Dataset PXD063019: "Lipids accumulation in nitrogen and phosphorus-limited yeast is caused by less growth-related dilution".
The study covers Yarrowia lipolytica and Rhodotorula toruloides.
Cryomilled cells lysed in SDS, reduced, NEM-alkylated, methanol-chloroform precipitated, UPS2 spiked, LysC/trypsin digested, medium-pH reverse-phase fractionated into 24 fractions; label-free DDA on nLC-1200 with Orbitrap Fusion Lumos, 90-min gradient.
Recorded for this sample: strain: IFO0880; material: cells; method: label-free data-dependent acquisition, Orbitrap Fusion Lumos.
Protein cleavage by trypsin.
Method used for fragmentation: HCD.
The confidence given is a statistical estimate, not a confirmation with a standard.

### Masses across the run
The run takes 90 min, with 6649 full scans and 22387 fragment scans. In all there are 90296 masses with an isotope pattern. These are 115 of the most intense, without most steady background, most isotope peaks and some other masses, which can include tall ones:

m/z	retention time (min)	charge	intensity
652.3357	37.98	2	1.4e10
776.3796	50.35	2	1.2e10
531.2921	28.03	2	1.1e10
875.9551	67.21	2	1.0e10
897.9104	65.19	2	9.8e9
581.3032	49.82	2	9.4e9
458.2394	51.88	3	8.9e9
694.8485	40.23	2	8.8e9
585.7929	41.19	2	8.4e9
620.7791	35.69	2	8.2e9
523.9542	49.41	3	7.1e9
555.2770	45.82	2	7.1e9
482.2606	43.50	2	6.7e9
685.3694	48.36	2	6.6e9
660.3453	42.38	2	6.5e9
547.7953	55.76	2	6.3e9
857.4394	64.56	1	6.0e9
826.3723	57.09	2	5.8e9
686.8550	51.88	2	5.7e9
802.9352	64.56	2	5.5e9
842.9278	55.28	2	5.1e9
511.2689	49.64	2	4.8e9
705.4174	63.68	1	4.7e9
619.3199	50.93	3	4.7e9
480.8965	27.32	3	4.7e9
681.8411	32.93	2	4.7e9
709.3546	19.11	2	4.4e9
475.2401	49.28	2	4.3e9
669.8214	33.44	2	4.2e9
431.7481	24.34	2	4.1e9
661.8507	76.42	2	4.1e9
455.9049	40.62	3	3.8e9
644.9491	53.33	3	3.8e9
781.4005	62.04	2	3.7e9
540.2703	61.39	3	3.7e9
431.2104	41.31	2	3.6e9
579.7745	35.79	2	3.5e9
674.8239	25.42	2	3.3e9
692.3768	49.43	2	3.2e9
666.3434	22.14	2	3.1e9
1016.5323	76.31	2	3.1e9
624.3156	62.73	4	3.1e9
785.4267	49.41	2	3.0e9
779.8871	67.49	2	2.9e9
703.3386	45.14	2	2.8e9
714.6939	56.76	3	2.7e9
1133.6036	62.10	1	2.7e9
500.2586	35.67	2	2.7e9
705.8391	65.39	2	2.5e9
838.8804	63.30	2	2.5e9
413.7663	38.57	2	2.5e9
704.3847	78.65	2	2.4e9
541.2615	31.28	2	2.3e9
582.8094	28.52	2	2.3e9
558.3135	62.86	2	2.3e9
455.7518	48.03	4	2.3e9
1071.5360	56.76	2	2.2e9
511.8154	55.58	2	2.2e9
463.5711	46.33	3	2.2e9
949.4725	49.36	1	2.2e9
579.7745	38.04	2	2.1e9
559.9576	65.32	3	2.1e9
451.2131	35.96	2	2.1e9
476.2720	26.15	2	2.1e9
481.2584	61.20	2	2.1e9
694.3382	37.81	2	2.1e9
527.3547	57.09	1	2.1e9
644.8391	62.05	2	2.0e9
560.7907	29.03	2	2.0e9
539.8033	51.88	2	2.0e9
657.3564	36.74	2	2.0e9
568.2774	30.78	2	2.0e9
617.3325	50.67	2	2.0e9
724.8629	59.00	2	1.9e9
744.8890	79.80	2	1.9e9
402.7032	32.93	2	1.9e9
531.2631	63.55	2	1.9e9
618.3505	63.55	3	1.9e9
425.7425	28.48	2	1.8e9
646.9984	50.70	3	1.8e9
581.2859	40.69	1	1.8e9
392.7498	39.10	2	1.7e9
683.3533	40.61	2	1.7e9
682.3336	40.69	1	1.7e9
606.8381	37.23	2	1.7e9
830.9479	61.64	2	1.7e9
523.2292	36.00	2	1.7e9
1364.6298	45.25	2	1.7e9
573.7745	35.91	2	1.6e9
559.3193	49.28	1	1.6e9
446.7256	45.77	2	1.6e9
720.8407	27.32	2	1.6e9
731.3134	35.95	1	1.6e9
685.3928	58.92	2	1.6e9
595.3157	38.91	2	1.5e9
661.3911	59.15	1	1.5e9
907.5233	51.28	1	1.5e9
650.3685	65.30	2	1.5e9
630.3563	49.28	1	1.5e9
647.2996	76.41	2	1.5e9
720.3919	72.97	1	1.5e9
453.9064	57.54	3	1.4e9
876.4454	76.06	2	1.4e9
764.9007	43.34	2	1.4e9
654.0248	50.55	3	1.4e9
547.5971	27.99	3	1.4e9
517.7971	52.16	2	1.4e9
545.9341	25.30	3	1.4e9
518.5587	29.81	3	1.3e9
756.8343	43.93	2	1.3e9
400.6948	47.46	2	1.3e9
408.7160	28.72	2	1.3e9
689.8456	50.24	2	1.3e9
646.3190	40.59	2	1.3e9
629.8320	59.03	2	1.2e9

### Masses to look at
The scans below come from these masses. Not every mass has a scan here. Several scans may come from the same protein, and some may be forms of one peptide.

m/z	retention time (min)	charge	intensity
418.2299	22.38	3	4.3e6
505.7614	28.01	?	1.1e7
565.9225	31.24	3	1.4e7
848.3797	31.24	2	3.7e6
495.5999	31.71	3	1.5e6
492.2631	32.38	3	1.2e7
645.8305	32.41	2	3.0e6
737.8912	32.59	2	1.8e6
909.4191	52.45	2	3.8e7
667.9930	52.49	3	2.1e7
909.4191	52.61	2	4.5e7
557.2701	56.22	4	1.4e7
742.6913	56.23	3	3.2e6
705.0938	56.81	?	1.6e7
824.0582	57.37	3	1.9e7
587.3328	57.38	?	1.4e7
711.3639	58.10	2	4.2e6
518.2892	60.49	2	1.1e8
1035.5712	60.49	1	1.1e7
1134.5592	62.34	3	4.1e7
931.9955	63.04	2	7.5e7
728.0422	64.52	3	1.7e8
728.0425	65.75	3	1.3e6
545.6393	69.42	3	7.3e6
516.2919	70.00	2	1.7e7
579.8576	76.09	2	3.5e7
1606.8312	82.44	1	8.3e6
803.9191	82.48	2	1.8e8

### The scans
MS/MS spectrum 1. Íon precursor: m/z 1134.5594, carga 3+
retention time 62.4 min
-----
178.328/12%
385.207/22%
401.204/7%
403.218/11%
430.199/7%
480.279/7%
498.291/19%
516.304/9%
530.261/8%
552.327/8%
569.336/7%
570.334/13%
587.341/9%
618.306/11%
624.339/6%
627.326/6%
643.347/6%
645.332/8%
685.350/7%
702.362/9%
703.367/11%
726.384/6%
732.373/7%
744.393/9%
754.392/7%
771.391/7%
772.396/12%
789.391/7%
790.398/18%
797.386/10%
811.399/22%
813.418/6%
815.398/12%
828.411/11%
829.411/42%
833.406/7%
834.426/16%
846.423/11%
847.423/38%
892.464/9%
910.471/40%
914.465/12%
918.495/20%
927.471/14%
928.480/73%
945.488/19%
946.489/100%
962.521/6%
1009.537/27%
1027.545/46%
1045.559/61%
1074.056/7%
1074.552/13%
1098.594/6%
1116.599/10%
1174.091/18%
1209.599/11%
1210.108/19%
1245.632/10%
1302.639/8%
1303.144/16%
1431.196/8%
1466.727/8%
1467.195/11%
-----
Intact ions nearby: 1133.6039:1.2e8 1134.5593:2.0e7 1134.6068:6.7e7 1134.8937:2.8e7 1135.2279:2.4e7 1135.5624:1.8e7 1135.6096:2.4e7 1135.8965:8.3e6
Candidate: LLDQAEQDAAAEADLTNGDSALVQKPTATSTTR - fairly high, 90%
From: Coatomer subunit beta (FGENESH: predicted gene_17.7, A0A0K3CQN5)
Marked peaks: y12-NH3 2+ = 643.35; y8 = 834.43; y9-NH3 = 945.49; y9 = 962.52; y21 2+ = 1074.06; y21 2+ isotope = 1074.55; y23 2+ = 1174.09; y24 2+ = 1209.60; y24 2+ isotope = 1210.11; y26 2+ = 1302.64; y26 2+ isotope = 1303.14; y28 2+ = 1431.20; y29 2+ = 1466.73

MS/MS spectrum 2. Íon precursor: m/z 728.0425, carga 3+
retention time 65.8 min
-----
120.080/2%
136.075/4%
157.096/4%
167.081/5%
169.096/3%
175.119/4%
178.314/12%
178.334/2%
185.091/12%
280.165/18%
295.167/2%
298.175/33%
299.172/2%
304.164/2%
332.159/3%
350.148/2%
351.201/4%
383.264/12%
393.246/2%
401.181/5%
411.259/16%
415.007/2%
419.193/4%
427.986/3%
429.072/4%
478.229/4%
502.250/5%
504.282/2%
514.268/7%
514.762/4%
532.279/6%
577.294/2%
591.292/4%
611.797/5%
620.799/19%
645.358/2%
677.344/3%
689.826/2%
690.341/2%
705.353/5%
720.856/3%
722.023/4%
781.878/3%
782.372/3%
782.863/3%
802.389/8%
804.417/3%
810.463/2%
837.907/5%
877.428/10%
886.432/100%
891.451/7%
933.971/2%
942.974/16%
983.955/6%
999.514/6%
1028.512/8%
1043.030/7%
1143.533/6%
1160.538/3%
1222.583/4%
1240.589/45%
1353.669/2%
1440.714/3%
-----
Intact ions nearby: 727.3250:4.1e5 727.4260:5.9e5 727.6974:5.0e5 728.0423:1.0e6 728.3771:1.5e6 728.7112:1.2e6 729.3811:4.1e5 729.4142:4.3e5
Candidate: PSILPAYSLPDHSVQVSTDR - high, 99%
From: 5-oxoprolinase (AAT19DRAFT_9537, A0A2T0A2F7)
Marked peaks: imm. Y = 136.08; a2 = 157.10; b2-H2O = 167.08; internal-PA = 169.10; y1 = 175.12; b2 = 185.09; b3-H2O = 280.17; b3 = 298.18; internal-PAY = 332.16; internal-PDH = 350.15; a4 = 383.26; b4-H2O = 393.25; b4 = 411.26; internal-PAYS = 419.19; y4 = 478.23; y9 2+ = 514.76; internal-PAYSL = 532.28; y5 = 577.29; y11-H2O 2+ = 611.80; y11 2+ = 620.80; y12 2+ = 677.34; y6 = 705.35; y13 2+ = 720.86; y14 2+ = 802.39; y7 = 804.42; y15 2+ = 837.91; y16-H2O 2+ = 877.43; y16 2+ = 886.43; y8 = 891.45; y17-H2O 2+ = 933.97; y17 2+ = 942.97; y18 2+ = 999.51; y9 = 1028.51; y19 2+ = 1043.03; y10 = 1143.53; y11-H2O = 1222.58; y11 = 1240.59; y12 = 1353.67; y13 = 1440.71

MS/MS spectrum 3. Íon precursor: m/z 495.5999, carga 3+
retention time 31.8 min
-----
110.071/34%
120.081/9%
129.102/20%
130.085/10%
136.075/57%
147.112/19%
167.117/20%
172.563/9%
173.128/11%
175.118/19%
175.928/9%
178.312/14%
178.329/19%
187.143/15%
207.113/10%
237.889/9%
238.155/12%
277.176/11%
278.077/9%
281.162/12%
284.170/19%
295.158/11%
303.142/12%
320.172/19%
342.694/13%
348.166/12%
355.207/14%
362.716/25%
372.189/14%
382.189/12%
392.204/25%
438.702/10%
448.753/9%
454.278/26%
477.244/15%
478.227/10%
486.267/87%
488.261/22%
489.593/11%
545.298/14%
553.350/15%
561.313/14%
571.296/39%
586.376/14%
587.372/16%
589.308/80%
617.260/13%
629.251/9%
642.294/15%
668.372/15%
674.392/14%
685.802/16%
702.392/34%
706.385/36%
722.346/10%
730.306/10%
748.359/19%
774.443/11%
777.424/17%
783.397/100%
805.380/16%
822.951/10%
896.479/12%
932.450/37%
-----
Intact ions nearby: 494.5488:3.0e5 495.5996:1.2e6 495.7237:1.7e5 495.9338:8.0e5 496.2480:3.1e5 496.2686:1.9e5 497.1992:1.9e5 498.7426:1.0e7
Candidate: YRPATLDDVVAHK - high, 99%
From: Replication factor C subunit 3 (FGENESH: predicted gene_5.155, A0A0K3CAH1)
Marked peaks: imm. H = 110.07; y1-H2O = 129.10; y1-NH3 = 130.09; imm. Y = 136.08; y1 = 147.11; y5 2+ = 277.18; y2 = 284.17; b5 2+ = 295.16; b2-NH3 = 303.14; b2 = 320.17; b6-H2O 2+ = 342.69; y3 = 355.21; y7 2+ = 392.20; y4 = 454.28; b4 = 488.26; p-H2O 3+ = 489.59; y5 = 553.35; a5 = 561.31; b5-H2O = 571.30; b5 = 589.31; y6 = 668.37; b6 = 702.39; y7 = 783.40; y8 = 896.48; b8 = 932.45

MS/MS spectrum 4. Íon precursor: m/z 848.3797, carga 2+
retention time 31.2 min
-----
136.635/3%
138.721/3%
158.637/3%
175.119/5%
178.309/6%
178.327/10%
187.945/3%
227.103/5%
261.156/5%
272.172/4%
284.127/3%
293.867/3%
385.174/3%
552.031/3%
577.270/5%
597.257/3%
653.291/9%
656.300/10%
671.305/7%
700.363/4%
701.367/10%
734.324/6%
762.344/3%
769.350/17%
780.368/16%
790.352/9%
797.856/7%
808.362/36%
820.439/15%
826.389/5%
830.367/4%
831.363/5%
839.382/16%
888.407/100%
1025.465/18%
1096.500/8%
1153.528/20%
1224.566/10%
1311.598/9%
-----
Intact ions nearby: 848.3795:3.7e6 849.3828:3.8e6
Candidate: TGPESAGAHPGPAC(+125.05)YR - high, 99%
From: 5-oxoprolinase (AAT19DRAFT_9537, A0A2T0A2F7)
Marked peaks: y1 = 175.12; internal-PE = 227.10; internal-GPE = 284.13; b4 = 385.17; y10 2+ = 577.27; b8-H2O = 653.29; y12 2+ = 656.30; b8 = 671.31; y5 = 734.32; y14 2+ = 769.35; a9 = 780.37; b9-H2O = 790.35; y15 2+ = 797.86; b9 = 808.36; p-H2O 2+ = 839.38; y7 = 888.41; y8 = 1025.47; y9 = 1096.50; y10 = 1153.53; y11 = 1224.57; y12 = 1311.60

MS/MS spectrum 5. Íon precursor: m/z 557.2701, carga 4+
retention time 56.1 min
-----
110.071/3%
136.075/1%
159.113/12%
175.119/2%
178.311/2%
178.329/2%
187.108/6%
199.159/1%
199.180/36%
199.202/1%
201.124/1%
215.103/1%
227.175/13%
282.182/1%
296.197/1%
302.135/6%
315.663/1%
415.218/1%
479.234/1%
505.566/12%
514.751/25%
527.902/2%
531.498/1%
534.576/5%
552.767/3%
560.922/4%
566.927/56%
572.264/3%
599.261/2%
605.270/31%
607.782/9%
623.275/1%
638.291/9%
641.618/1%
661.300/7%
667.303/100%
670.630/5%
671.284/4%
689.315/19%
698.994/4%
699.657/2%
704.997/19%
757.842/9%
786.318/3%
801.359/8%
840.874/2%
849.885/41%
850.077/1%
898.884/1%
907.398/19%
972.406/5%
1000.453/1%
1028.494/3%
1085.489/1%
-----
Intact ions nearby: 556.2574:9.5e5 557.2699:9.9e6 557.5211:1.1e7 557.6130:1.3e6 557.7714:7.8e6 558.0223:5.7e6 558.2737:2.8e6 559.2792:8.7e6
Candidate: LLSVDPSHYADAPTEAC(+125.05)RR - high, 99%
From: 5-oxoprolinase (AAT19DRAFT_9537, A0A2T0A2F7)
Marked peaks: imm. H = 110.07; imm. Y = 136.08; internal-SV-CO = 159.11; y1 = 175.12; internal-SV = 187.11; a2 = 199.18; internal-LS = 201.12; internal-VD = 215.10; b2 = 227.18; b3-H2O = 296.20; internal-SVD = 302.14; y4 2+ = 315.66; internal-LSVD = 415.22; y7 2+ = 479.23; y12 3+ = 505.57; y8 2+ = 514.75; y13 3+ = 534.58; p-H2O 4+ = 552.77; y14 3+ = 566.93; y9 2+ = 572.26; y15 3+ = 605.27; y10 2+ = 607.78; y16 3+ = 638.29; y17 3+ = 667.30; y11 2+ = 689.32; y18 3+ = 705.00; y12 2+ = 757.84; y13 2+ = 801.36; y14-H2O 2+ = 840.87; y14 2+ = 849.89; y15-NH3 2+ = 898.88; y15 2+ = 907.40; y17 2+ = 1000.45; y8 = 1028.49

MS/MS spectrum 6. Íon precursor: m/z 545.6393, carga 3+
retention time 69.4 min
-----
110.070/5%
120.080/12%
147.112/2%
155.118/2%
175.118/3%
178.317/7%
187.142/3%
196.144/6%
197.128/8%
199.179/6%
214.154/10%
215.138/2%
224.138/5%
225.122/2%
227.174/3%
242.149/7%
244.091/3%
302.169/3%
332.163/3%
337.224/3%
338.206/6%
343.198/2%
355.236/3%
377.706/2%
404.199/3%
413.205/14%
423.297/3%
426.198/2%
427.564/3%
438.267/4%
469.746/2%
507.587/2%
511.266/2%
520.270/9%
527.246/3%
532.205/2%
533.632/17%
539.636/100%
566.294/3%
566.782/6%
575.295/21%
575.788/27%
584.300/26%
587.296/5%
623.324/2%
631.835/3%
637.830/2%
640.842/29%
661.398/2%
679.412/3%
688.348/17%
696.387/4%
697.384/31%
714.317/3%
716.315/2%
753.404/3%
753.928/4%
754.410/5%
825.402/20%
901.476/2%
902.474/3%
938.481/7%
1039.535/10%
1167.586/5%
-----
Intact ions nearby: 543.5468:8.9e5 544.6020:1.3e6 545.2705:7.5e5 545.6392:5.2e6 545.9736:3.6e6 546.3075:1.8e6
Candidate: QLLIQTIHTC(+125.05)AIR - high, 99%
From: Coatomer subunit beta (FGENESH: predicted gene_17.7, A0A0K3CQN5)
Marked peaks: imm. H = 110.07; y1 = 175.12; internal-TI-CO = 187.14; internal-TI-H2O = 197.13; internal-LL-CO = 199.18; a2 = 214.15; internal-TI = 215.14; b2-H2O = 224.14; b2-NH3 = 225.12; internal-LL = 227.17; b2 = 242.15; b3-H2O = 337.22; b3-NH3 = 338.21; internal-IQT = 343.20; b3 = 355.24; y6-H2O 2+ = 404.20; y6 2+ = 413.21; y10 3+ = 427.56; y7 2+ = 469.75; y8-H2O 2+ = 511.27; y8 2+ = 520.27; p-H2O 3+ = 539.64; y9-H2O 2+ = 575.30; y9-NH3 2+ = 575.79; y9 2+ = 584.30; y4 = 587.30; y10-H2O 2+ = 631.84; y10 2+ = 640.84; b6-H2O = 679.41; y5 = 688.35; y11 2+ = 697.38; y12 2+ = 753.93; y6 = 825.40; y7 = 938.48; y8 = 1039.54; y9 = 1167.59

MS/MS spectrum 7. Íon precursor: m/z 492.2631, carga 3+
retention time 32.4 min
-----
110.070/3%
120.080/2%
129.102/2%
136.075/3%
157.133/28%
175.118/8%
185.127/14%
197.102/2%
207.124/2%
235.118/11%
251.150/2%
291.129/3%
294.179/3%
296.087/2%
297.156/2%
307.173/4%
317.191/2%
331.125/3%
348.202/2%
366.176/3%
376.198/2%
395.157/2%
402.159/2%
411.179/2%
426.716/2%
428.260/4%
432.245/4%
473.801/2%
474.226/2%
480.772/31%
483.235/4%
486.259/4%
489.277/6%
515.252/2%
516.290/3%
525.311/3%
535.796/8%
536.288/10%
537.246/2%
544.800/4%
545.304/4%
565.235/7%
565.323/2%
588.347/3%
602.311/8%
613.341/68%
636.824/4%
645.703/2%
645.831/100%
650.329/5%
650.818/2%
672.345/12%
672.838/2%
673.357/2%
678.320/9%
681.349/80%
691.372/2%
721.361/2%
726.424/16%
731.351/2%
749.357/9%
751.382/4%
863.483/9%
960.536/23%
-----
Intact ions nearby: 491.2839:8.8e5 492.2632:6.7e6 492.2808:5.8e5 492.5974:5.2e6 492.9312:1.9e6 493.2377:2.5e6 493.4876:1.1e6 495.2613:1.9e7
Candidate: LASDQPHLPAQAAR - high, 99%
From: FGENESH: predicted gene_5.607 protein (FGENESH: predicted gene_5.607, A0A0K3CJ32)
Marked peaks: imm. H = 110.07; a2 = 157.13; y1 = 175.12; b2 = 185.13; internal-PH-CO = 207.12; internal-PH = 235.12; internal-HL = 251.15; internal-PAQ = 297.16; y6 2+ = 307.17; y3 = 317.19; internal-SDQ = 331.13; internal-PHL = 348.20; b7-H2O 2+ = 366.18; internal-ASDQ = 402.16; y8 2+ = 432.25; y9 2+ = 480.77; p-H2O 3+ = 486.26; y5 = 516.29; y10-NH3 2+ = 536.29; y10 2+ = 544.80; y10 2+ isotope = 545.30; y11 2+ = 602.31; y6 = 613.34; y12-H2O 2+ = 636.82; y12 2+ = 645.83; y13-H2O 2+ = 672.35; y13-NH3 2+ = 672.84; y13 2+ = 681.35; a7 = 721.36; y7 = 726.42; b7-H2O = 731.35; b7 = 749.36; y8 = 863.48; y9 = 960.54

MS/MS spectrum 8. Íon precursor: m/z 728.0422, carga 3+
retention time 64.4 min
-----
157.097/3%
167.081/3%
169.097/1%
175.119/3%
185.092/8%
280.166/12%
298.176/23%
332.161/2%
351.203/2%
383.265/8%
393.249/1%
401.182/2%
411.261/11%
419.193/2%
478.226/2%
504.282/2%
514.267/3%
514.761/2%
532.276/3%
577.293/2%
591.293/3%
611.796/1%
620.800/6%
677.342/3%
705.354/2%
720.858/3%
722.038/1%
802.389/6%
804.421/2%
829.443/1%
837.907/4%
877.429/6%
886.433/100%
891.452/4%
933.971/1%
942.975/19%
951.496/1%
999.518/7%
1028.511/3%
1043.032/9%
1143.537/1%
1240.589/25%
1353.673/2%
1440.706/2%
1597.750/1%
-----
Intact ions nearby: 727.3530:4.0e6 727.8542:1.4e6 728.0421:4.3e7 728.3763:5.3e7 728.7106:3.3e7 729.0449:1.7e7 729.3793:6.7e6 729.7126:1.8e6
The same precursor as scan 2. The peaks in common include scan 2's y13, y13 2+, y14 2+, y15 2+, y16 2+, y17 2+, y18 2+ and y19 2+.
Candidate: PSILPAYSLPDHSVQVSTDR - high, 99%
From: 5-oxoprolinase (AAT19DRAFT_9537, A0A2T0A2F7)
Marked peaks: a2 = 157.10; b2-H2O = 167.08; internal-PA = 169.10; y1 = 175.12; b2 = 185.09; b3-H2O = 280.17; b3 = 298.18; internal-PAY = 332.16; a4 = 383.27; b4-H2O = 393.25; b4 = 411.26; internal-PAYS = 419.19; y4 = 478.23; y9 2+ = 514.76; internal-PAYSL = 532.28; y5 = 577.29; y11-H2O 2+ = 611.80; y11 2+ = 620.80; y12 2+ = 677.34; y6 = 705.35; y13 2+ = 720.86; p-H2O 3+ = 722.04; y14 2+ = 802.39; y7 = 804.42; b8 = 829.44; y15 2+ = 837.91; y16-H2O 2+ = 877.43; y16 2+ = 886.43; y8 = 891.45; y17-H2O 2+ = 933.97; y17 2+ = 942.98; y18 2+ = 999.52; y9 = 1028.51; y19 2+ = 1043.03; y10 = 1143.54; y11 = 1240.59; y12 = 1353.67; y13 = 1440.71

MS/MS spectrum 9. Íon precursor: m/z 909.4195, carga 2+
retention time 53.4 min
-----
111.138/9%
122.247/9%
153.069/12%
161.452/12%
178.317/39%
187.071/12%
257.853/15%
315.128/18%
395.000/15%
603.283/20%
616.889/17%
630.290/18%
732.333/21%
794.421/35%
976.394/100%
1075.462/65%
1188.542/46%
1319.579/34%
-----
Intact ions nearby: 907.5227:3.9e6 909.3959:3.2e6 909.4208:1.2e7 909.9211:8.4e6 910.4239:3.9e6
Candidate: AIGEQMLVDEEQGDAGR - fairly high, 90%
From: Ankyrin repeat-containing domain protein (FGENESH: predicted gene_1.538, A0A0K3C7N9)
Marked peaks: internal-GE = 187.07; internal-GEQ = 315.13; y6 = 603.28; b6 = 630.29; y9 = 976.39; y10 = 1075.46; y11 = 1188.54; y12 = 1319.58

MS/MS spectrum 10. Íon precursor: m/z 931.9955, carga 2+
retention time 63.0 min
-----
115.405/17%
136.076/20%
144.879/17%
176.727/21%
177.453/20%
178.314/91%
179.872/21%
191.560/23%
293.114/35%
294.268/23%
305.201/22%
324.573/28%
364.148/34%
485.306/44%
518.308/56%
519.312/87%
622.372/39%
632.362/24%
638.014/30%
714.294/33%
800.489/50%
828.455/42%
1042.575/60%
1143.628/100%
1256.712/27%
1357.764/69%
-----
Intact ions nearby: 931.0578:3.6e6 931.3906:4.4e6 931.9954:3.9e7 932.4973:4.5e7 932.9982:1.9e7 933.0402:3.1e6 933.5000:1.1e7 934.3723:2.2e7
Candidate: YEAAATLTTLTQNPAAVK - fairly high, 90%
From: Coatomer subunit beta (FGENESH: predicted gene_17.7, A0A0K3CQN5)
Marked peaks: imm. Y = 136.08; b2 = 293.11; b3 = 364.15; y5 = 485.31; y8 = 828.46; y10 = 1042.58; y11 = 1143.63; y12 = 1256.71; y13 = 1357.76

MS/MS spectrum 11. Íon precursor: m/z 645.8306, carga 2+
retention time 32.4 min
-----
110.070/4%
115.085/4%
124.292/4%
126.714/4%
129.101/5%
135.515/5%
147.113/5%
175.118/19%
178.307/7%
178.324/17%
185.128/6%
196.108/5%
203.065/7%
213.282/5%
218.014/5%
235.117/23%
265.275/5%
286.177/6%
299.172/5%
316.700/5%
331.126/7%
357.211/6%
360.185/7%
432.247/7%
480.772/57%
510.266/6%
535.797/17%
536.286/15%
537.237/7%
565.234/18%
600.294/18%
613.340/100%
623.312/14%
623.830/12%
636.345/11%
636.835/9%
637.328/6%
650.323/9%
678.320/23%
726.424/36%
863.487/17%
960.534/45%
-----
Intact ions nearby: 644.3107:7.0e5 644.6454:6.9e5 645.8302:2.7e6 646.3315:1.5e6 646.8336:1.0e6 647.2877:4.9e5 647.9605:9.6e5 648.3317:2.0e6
Compared with scan 7, the neutral mass is about 184.12 Da lighter. Recurring here: that scan's y1, y6, y7, y8, y8 2+, y9 and y9 2+. Moved by the same mass: scan 7's b7 to 565.23 (b5 here).
Candidate: SDQPHLPAQAAR - high, 99%
From: FGENESH: predicted gene_5.607 protein (FGENESH: predicted gene_5.607, A0A0K3CJ32)
Marked peaks: imm. H = 110.07; y1 = 175.12; b2 = 203.07; internal-PH = 235.12; b3 = 331.13; y8 2+ = 432.25; y9 2+ = 480.77; y10-NH3 2+ = 536.29; a5 = 537.24; b5 = 565.23; y6 = 613.34; a6 = 650.32; b6 = 678.32; y7 = 726.42; y8 = 863.49; y9 = 960.53

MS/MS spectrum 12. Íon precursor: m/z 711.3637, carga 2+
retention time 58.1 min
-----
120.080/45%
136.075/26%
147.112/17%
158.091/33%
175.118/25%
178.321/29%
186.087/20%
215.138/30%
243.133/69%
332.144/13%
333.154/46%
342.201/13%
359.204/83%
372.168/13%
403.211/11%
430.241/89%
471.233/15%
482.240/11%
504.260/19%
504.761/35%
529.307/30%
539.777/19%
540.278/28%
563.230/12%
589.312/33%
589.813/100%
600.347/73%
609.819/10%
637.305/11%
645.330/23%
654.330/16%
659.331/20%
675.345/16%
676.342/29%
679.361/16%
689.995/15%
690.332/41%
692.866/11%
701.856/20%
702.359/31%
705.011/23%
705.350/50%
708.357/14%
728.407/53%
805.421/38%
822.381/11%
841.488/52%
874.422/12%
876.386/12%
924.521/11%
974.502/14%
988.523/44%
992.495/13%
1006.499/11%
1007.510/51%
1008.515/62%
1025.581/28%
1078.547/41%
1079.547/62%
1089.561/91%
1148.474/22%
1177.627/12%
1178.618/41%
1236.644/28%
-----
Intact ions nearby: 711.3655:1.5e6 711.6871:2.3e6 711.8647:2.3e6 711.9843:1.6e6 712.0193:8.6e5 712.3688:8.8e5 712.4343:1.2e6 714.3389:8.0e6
Candidate: NAFTM(+15.99)LQAVAPSR - high, 99%
From: Coatomer subunit beta (FGENESH: predicted gene_17.7, A0A0K3CQN5)
Marked peaks: imm. F = 120.08; a2 = 158.09; y1 = 175.12; b2 = 186.09; b3 = 333.15; y3 = 359.20; y4 = 430.24; y5 = 529.31; b5-H2O = 563.23; y6 = 600.35; y11-H2O 2+ = 609.82; y12-H2O 2+ = 645.33; y12 2+ = 654.33; p-CH4SO 2+ = 679.36; p-H2O 2+ = 702.36; y7 = 728.41; b7 = 822.38; y8 = 841.49; b8-NH3 = 876.39; y9-CH4SO = 924.52; y9 = 988.52; b9 = 992.50; y10 = 1089.56; y11 = 1236.64

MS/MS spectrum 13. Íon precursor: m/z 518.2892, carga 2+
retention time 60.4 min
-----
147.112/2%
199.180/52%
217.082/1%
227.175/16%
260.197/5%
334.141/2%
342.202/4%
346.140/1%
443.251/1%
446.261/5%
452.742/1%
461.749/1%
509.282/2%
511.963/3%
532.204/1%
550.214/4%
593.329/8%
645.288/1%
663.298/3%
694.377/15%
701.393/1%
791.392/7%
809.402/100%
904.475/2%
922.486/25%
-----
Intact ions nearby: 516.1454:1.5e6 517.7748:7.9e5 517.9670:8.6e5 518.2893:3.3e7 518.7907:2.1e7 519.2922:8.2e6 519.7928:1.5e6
Candidate: LLDTFGEIK - high, 99%
From: Coatomer subunit beta (FGENESH: predicted gene_17.7, A0A0K3CQN5)
Marked peaks: y1 = 147.11; a2 = 199.18; internal-DT = 217.08; b2 = 227.18; y2 = 260.20; internal-FGE = 334.14; b3 = 342.20; b4 = 443.25; y4 = 446.26; y8-H2O 2+ = 452.74; y8 2+ = 461.75; p-H2O 2+ = 509.28; y5 = 593.33; y6 = 694.38; y7-H2O = 791.39; y7 = 809.40; y8-H2O = 904.48; y8 = 922.49

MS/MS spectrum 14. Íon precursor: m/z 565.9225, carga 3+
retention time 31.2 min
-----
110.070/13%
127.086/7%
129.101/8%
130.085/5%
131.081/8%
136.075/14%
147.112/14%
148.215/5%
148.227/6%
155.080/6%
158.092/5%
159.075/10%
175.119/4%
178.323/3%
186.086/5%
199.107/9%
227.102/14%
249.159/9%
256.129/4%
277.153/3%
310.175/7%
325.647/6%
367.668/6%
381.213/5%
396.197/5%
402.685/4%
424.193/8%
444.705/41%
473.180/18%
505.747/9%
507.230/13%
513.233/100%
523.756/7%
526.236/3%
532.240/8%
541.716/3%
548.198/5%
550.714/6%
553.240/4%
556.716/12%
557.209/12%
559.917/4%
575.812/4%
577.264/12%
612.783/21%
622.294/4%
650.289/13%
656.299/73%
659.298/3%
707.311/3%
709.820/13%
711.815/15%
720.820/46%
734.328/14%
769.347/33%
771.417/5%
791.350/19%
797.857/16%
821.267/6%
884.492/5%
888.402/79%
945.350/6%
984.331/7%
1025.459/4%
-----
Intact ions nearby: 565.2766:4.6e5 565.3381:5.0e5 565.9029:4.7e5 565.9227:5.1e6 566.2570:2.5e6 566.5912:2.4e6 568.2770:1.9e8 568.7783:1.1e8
The same neutral mass as scan 4, in a different charge state and at about the same time. Shared peaks include that scan's y1, y5, y7, y8, y10 2+, y12 2+, y14 2+ and y15 2+.
Candidate: TGPESAGAHPGPAC(+125.05)YR - high, 99%
From: 5-oxoprolinase (AAT19DRAFT_9537, A0A2T0A2F7)
Marked peaks: imm. H = 110.07; internal-GP-CO = 127.09; a2 = 131.08; imm. Y = 136.08; internal-GP = 155.08; y1-NH3 = 158.09; b2 = 159.08; y1 = 175.12; internal-PE-CO = 199.11; internal-PE = 227.10; b3 = 256.13; y5 2+ = 367.67; y7 2+ = 444.71; y8 2+ = 513.23; y15 3+ = 532.24; p-H2O 3+ = 559.92; y10 2+ = 577.26; y11 2+ = 612.78; y12 2+ = 656.30; y13-H2O 2+ = 711.82; y13 2+ = 720.82; y5 = 734.33; y14 2+ = 769.35; y6 = 791.35; y15 2+ = 797.86; y7 = 888.40; y8 = 1025.46

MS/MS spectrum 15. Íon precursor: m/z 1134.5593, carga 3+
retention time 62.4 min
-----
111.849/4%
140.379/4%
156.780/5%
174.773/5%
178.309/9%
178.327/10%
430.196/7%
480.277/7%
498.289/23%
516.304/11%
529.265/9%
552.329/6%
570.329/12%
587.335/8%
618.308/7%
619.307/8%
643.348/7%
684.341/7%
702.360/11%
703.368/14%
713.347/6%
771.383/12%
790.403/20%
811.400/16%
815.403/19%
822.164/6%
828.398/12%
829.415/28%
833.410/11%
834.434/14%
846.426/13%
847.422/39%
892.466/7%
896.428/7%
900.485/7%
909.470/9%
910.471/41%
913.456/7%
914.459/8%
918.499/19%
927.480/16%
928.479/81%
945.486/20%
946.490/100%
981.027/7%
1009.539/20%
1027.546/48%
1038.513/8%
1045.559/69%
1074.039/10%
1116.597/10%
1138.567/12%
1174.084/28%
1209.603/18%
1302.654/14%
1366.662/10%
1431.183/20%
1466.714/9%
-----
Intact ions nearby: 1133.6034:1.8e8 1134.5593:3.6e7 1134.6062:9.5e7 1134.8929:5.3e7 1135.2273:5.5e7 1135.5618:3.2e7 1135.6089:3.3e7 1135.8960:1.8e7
Same precursor as scan 1 and at about the same time. Recurring here: that scan's y8, y21 2+, y23 2+, y24 2+, y26 2+, y28 2+ and y29 2+.
Candidate: LLDQAEQDAAAEADLTNGDSALVQKPTATSTTR - fairly high, 90%
From: Coatomer subunit beta (FGENESH: predicted gene_17.7, A0A0K3CQN5)
Marked peaks: y6-H2O = 618.31; y6-NH3 = 619.31; y12-NH3 2+ = 643.35; y8 = 834.43; y9-NH3 = 945.49; y19 2+ = 981.03; y20 2+ = 1038.51; y21 2+ = 1074.04; y22 2+ = 1138.57; y23 2+ = 1174.08; y24 2+ = 1209.60; y26 2+ = 1302.65; y27 2+ = 1366.66; y28 2+ = 1431.18; y29 2+ = 1466.71

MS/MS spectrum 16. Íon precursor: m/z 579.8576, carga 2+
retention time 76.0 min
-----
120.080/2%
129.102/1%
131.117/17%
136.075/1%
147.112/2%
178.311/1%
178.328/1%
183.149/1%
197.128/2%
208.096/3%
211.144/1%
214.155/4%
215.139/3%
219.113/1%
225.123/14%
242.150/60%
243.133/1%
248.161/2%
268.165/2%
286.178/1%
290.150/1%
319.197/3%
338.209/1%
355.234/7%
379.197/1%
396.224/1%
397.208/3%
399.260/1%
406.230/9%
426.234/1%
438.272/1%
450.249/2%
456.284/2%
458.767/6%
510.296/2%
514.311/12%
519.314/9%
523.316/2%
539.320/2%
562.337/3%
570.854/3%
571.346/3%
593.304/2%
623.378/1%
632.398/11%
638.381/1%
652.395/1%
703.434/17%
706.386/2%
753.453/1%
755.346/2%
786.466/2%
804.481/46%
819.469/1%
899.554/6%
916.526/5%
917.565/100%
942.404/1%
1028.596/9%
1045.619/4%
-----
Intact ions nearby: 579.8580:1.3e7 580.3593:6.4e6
Candidate: LQLTALLSATK - high, 99%
From: Replication factor C subunit 3 (FGENESH: predicted gene_5.155, A0A0K3CAH1)
Marked peaks: y1-H2O = 129.10; y1 = 147.11; internal-LT-H2O = 197.13; a2 = 214.16; internal-LT = 215.14; b2-NH3 = 225.12; b2 = 242.15; y2 = 248.16; internal-LTA-H2O = 268.17; internal-LTA = 286.18; y3 = 319.20; b3-NH3 = 338.21; b3 = 355.23; internal-LTAL = 399.26; y4 = 406.23; b4-H2O = 438.27; b4 = 456.28; b5-NH3 = 510.30; y10-H2O 2+ = 514.31; y5 = 519.31; y10 2+ = 523.32; p-H2O 2+ = 570.85; p-NH3 2+ = 571.35; b6-NH3 = 623.38; y6 = 632.40; y7 = 703.43; y8-H2O = 786.47; y8 = 804.48; y9-H2O = 899.55; y9 = 917.57; y10-NH3 = 1028.60; y10 = 1045.62

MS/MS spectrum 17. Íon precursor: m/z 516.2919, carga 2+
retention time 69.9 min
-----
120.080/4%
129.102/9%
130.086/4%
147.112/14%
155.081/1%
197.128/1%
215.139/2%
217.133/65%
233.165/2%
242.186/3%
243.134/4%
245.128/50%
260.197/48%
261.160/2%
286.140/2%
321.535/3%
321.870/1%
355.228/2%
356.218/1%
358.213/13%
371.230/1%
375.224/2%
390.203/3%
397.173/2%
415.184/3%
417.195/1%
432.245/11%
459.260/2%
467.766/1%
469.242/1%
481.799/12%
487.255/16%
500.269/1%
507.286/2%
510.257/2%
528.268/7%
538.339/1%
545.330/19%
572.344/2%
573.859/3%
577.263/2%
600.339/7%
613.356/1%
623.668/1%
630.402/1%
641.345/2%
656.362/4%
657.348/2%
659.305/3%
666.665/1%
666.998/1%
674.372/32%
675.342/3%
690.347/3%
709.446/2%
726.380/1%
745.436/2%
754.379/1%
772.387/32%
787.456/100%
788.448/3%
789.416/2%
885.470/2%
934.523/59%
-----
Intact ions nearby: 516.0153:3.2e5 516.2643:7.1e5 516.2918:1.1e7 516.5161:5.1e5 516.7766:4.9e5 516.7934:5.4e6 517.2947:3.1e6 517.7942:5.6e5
Candidate: PFLEIGDIK - high, 99%
From: BY PROTMAP: gi|472582406|gb|EMS20092.1| RNA recognition motif domain containing protein [Rhodosporidium toruloides NP11] gi|647402466|emb|CDR48722.1| RHTO0S19e03246g1_1 [Rhodosporidium toruloides] (FGENESH: predicted gene_13.271, A0A0K3CQ26)
Marked peaks: imm. F = 120.08; y1-H2O = 129.10; y1-NH3 = 130.09; y1 = 147.11; internal-LE-CO = 215.14; a2 = 217.13; internal-FL-CO = 233.17; y2-H2O = 242.19; internal-LE = 243.13; b2 = 245.13; y2 = 260.20; internal-FL = 261.16; internal-IGD = 286.14; internal-LEI = 356.22; b3 = 358.21; y3 = 375.22; internal-FLE = 390.20; internal-EIGD = 415.18; y4 = 432.25; a4 = 459.26; y8 2+ = 467.77; b4-H2O = 469.24; b4 = 487.26; p-H2O 2+ = 507.29; y5 = 545.33; a5 = 572.34; b5 = 600.34; y6-H2O = 656.36; y6 = 674.37; b7-H2O = 754.38; b7 = 772.39; y7 = 787.46; b8 = 885.47; y8 = 934.52

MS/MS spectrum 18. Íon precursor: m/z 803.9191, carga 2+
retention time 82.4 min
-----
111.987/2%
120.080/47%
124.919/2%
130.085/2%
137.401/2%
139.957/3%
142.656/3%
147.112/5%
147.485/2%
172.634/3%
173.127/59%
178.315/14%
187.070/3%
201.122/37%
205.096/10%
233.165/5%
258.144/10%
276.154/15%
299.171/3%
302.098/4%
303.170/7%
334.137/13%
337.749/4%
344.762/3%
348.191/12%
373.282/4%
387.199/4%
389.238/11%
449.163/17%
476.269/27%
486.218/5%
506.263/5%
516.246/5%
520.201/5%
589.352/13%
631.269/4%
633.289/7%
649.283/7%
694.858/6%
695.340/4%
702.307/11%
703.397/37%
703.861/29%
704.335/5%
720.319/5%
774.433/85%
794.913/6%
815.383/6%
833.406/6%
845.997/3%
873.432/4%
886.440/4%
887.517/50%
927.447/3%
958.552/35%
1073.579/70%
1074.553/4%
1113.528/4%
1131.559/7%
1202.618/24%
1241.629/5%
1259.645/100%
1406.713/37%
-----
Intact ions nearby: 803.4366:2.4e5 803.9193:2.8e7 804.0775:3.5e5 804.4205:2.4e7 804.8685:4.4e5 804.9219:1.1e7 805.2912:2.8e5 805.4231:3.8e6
Candidate: SLFGEDALANLSIEK - high, 99%
From: Coatomer subunit beta (FGENESH: predicted gene_17.7, A0A0K3CQN5)
Marked peaks: imm. F = 120.08; y1-NH3 = 130.09; y1 = 147.11; a2 = 173.13; internal-GE = 187.07; b2 = 201.12; internal-FG = 205.10; y2-H2O = 258.14; y2 = 276.15; internal-LAN = 299.17; internal-GED = 302.10; internal-FGE = 334.14; b3 = 348.19; b4-H2O = 387.20; y3 = 389.24; internal-FGED = 449.16; y4 = 476.27; b5-H2O = 516.25; y5 = 589.35; b6-H2O = 631.27; b6 = 649.28; y13-H2O 2+ = 694.86; y13-NH3 2+ = 695.34; b7-H2O = 702.31; y6 = 703.40; y13 2+ = 703.86; b7 = 720.32; y7 = 774.43; p-H2O 2+ = 794.91; b8-H2O = 815.38; b8 = 833.41; y8 = 887.52; y9 = 958.55; y10 = 1073.58; b11 = 1131.56; y11 = 1202.62; y12-H2O = 1241.63; y12 = 1259.65; y13 = 1406.71

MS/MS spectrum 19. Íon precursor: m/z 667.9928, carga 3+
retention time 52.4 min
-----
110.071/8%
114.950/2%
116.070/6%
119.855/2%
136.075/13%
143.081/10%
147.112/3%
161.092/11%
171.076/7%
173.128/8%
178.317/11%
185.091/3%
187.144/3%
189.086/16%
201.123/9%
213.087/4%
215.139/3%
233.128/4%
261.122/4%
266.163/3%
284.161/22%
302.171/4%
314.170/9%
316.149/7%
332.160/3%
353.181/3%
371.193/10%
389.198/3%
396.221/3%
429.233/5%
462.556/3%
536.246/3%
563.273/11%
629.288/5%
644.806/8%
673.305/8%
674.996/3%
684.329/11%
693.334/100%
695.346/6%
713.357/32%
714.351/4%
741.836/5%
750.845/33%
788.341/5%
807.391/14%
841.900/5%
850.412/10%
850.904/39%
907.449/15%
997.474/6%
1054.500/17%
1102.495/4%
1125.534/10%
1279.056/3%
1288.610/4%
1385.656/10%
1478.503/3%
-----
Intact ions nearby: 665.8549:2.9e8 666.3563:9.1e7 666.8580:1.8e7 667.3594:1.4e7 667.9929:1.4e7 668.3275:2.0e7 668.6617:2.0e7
Candidate: STLSLDPYAGFHPSSSAHK - high, 99%
From: FGENESH: predicted gene_5.607 protein (FGENESH: predicted gene_5.607, A0A0K3CJ32)
Marked peaks: imm. H = 110.07; imm. Y = 136.08; y1 = 147.11; a2 = 161.09; b2-H2O = 171.08; internal-LS-CO = 173.13; internal-PS = 185.09; internal-TL-CO = 187.14; b2 = 189.09; internal-LS = 201.12; internal-DP = 213.09; internal-TL = 215.14; internal-PY-CO = 233.13; internal-PY = 261.12; y2-H2O = 266.16; b3-H2O = 284.16; b3 = 302.17; internal-SLD = 316.15; internal-PYA = 332.16; b4-H2O = 371.19; b4 = 389.20; internal-LSLD = 429.23; internal-PYAGF = 536.25; y11 2+ = 563.27; y12 2+ = 644.81; internal-PYAGFH = 673.31; y13-H2O 2+ = 684.33; y13 2+ = 693.33; y7-H2O = 695.35; y7 = 713.36; y14-H2O 2+ = 741.84; y14 2+ = 750.85; y15 2+ = 807.39; y16-H2O 2+ = 841.90; y8 = 850.41; y16 2+ = 850.90; y17 2+ = 907.45; y9 = 997.47; y10 = 1054.50; y11 = 1125.53; y12 = 1288.61; y13 = 1385.66

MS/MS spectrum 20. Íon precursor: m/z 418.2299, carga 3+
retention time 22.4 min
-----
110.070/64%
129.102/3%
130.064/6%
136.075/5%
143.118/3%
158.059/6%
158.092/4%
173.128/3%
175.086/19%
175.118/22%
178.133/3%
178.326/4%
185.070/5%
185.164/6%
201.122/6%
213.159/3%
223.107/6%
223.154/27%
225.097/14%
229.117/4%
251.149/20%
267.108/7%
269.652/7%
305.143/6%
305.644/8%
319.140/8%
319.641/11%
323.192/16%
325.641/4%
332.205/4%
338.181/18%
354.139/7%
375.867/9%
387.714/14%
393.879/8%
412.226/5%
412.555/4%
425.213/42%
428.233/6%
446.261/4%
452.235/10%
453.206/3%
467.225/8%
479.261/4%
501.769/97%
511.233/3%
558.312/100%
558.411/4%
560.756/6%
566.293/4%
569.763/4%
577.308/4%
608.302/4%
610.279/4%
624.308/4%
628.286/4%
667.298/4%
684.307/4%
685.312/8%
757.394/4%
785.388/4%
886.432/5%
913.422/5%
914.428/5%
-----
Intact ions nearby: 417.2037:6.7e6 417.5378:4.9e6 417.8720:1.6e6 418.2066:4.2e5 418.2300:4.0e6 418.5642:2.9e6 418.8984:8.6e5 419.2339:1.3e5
Candidate: HLVEESLNRR - high, 99%
From: Maintenance of mitochondrial morphology protein 1 (MMM1, A0A0K3CAB4)
Marked peaks: imm. H = 110.07; y1-NH3 = 158.09; internal-SL-CO = 173.13; y1 = 175.12; internal-LV-CO = 185.16; internal-SL = 201.12; internal-LV = 213.16; a2 = 223.15; internal-VE = 229.12; b2 = 251.15; y5 2+ = 323.19; b3-H2O = 332.21; y6 2+ = 387.71; p-H2O 3+ = 412.23; p-NH3 3+ = 412.56; y3-NH3 = 428.23; y7 2+ = 452.24; b4 = 479.26; y8 2+ = 501.77; y9 2+ = 558.31; b5 = 608.30; y6-NH3 = 757.39; y7-NH3 = 886.43

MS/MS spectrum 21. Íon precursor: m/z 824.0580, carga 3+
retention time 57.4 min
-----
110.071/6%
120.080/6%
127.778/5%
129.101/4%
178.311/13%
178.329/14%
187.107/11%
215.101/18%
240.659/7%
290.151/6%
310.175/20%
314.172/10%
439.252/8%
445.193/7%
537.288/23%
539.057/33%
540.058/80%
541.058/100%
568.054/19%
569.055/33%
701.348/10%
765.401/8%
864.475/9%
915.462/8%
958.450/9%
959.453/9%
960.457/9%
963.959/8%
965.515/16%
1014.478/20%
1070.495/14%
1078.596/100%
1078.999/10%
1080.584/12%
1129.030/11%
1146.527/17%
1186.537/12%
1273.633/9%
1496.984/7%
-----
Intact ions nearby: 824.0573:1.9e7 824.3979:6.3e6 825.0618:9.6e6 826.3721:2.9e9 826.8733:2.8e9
Candidate: VDVETEGTHTQGTTVVDLYDYK - fairly high, 90%
From: RHTO0S01e10638g1_1 (RHTO0S_01e10638g, A0A061AMN0)
Marked peaks: imm. H = 110.07; y1-H2O = 129.10; a2 = 187.11; b2 = 215.10; y2 = 310.18; b3 = 314.17; internal-DVET = 445.19; y5 = 701.35; y7 = 915.46; y17 2+ = 963.96; y18 2+ = 1014.48; y19-NH3 2+ = 1070.50; y19 2+ = 1079.00; y11 = 1273.63

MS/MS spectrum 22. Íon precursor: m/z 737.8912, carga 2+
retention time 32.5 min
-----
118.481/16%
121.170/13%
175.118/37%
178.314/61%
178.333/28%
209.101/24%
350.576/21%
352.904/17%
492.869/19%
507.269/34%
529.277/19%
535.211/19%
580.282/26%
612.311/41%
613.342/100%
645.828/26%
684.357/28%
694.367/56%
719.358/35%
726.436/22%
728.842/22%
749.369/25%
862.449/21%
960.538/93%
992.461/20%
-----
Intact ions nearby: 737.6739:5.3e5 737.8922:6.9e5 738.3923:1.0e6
Same neutral mass as scan 7, at another charge and at about the same time. The peaks in common include scan 7's b7, y1, y6, y7, y9 and y12 2+.
Candidate: LASDQPHLPAQAAR - fairly high, 90%
From: FGENESH: predicted gene_5.607 protein (FGENESH: predicted gene_5.607, A0A0K3CJ32)
Marked peaks: y1 = 175.12; b6 = 612.31; y6 = 613.34; y12 2+ = 645.83; y7 = 726.44; b7 = 749.37; b8 = 862.45; y9 = 960.54

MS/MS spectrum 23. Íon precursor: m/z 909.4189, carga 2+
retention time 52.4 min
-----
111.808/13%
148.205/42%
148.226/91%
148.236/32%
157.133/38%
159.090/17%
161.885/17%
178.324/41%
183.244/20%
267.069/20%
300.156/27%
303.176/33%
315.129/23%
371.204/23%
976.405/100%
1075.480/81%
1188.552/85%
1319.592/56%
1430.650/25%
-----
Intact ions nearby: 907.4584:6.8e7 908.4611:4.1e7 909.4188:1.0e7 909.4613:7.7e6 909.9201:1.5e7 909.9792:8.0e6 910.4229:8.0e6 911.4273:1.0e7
The same precursor as scan 9. The peaks in common include that scan's y9, y10, y11 and y12.
Candidate: AIGEQMLVDEEQGDAGR - fairly high, 90%
From: Ankyrin repeat-containing domain protein (FGENESH: predicted gene_1.538, A0A0K3C7N9)
Marked peaks: a2 = 157.13; internal-IGE = 300.16; y3 = 303.18; internal-GEQ = 315.13; y9 = 976.41; y10 = 1075.48; y11 = 1188.55; y12 = 1319.59; y13-NH3 = 1430.65

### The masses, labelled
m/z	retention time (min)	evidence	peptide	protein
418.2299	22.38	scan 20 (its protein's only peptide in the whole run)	HLVEESLNRR	MMM1 (rests on one peptide)
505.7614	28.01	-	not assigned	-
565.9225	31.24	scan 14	TGPESAGAHPGPAC(+125.05)YR	5-oxoprolinase (A0A2T0A2F7)
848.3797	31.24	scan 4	TGPESAGAHPGPAC(+125.05)YR	5-oxoprolinase (A0A2T0A2F7)
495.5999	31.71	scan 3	YRPATLDDVVAHK	Replication factor C subunit 3 (A0A0K3CAH1)
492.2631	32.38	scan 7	LASDQPHLPAQAAR	FGENESH: predicted gene_5.607 protein (A0A0K3CJ32)
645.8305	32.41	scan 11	SDQPHLPAQAAR	FGENESH: predicted gene_5.607 protein (A0A0K3CJ32)
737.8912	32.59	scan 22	LASDQPHLPAQAAR	FGENESH: predicted gene_5.607 protein (A0A0K3CJ32)
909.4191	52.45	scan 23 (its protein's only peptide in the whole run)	AIGEQMLVDEEQGDAGR	Ankyrin repeat-containing domain protein (A0A0K3C7N9) (rests on one peptide)
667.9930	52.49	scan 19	STLSLDPYAGFHPSSSAHK	FGENESH: predicted gene_5.607 protein (A0A0K3CJ32)
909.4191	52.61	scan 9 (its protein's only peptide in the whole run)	AIGEQMLVDEEQGDAGR	Ankyrin repeat-containing domain protein (A0A0K3C7N9) (rests on one peptide)
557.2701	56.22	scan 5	LLSVDPSHYADAPTEAC(+125.05)RR	5-oxoprolinase (A0A2T0A2F7)
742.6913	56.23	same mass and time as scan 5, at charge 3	LLSVDPSHYADAPTEAC(+125.05)RR	5-oxoprolinase (A0A2T0A2F7)
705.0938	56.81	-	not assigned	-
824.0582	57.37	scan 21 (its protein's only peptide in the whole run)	VDVETEGTHTQGTTVVDLYDYK	RHTO0S01e10638g1_1 (A0A061AMN0) (rests on one peptide)
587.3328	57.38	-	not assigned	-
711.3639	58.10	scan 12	NAFTM(+15.99)LQAVAPSR	Coatomer subunit beta (A0A0K3CQN5)
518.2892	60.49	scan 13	LLDTFGEIK	Coatomer subunit beta (A0A0K3CQN5)
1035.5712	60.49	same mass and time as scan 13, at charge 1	LLDTFGEIK	Coatomer subunit beta (A0A0K3CQN5)
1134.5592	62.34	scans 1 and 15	LLDQAEQDAAAEADLTNGDSALVQKPTATSTTR	Coatomer subunit beta (A0A0K3CQN5)
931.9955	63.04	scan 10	YEAAATLTTLTQNPAAVK	Coatomer subunit beta (A0A0K3CQN5)
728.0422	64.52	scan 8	PSILPAYSLPDHSVQVSTDR	5-oxoprolinase (A0A2T0A2F7)
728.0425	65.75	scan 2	PSILPAYSLPDHSVQVSTDR	5-oxoprolinase (A0A2T0A2F7)
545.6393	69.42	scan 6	QLLIQTIHTC(+125.05)AIR	Coatomer subunit beta (A0A0K3CQN5)
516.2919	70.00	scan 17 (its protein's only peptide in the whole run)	PFLEIGDIK	BY PROTMAP: gi|472582406|gb|EMS20092.1| RNA recognition motif domain containing protein [Rhodosporidium toruloides NP11] gi|647402466|emb|CDR48722.1| RHTO0S19e03246g1_1 [Rhodosporidium toruloides] (A0A0K3CQ26) (rests on one peptide)
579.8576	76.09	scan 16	LQLTALLSATK	Replication factor C subunit 3 (A0A0K3CAH1)
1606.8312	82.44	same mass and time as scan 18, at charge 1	SLFGEDALANLSIEK	Coatomer subunit beta (A0A0K3CQN5)
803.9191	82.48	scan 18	SLFGEDALANLSIEK	Coatomer subunit beta (A0A0K3CQN5)

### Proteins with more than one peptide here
- Scans 1, 6, 10, 12, 13, 15 and 18: 6 peptides of Coatomer subunit beta (FGENESH: predicted gene_17.7, A0A0K3CQN5). These scans cover residues 196-208, 268-285, 384-396, 445-453, 498-530 and 928-942 of its 977 residues.
- Scans 2, 4, 5, 8 and 14: 3 peptides of 5-oxoprolinase (AAT19DRAFT_9537, A0A2T0A2F7). These scans cover residues 2-21, 46-64 and 406-421 of its 761 residues.
- Scans 3 and 16: 2 peptides of Replication factor C subunit 3 (FGENESH: predicted gene_5.155, A0A0K3CAH1). These scans cover residues 42-54 and 339-349 of its 357 residues.
- Scans 7, 11, 19 and 22: 3 peptides of FGENESH: predicted gene_5.607 protein (FGENESH: predicted gene_5.607, A0A0K3CJ32). These scans cover residues 107-120 and 333-351 of its 665 residues.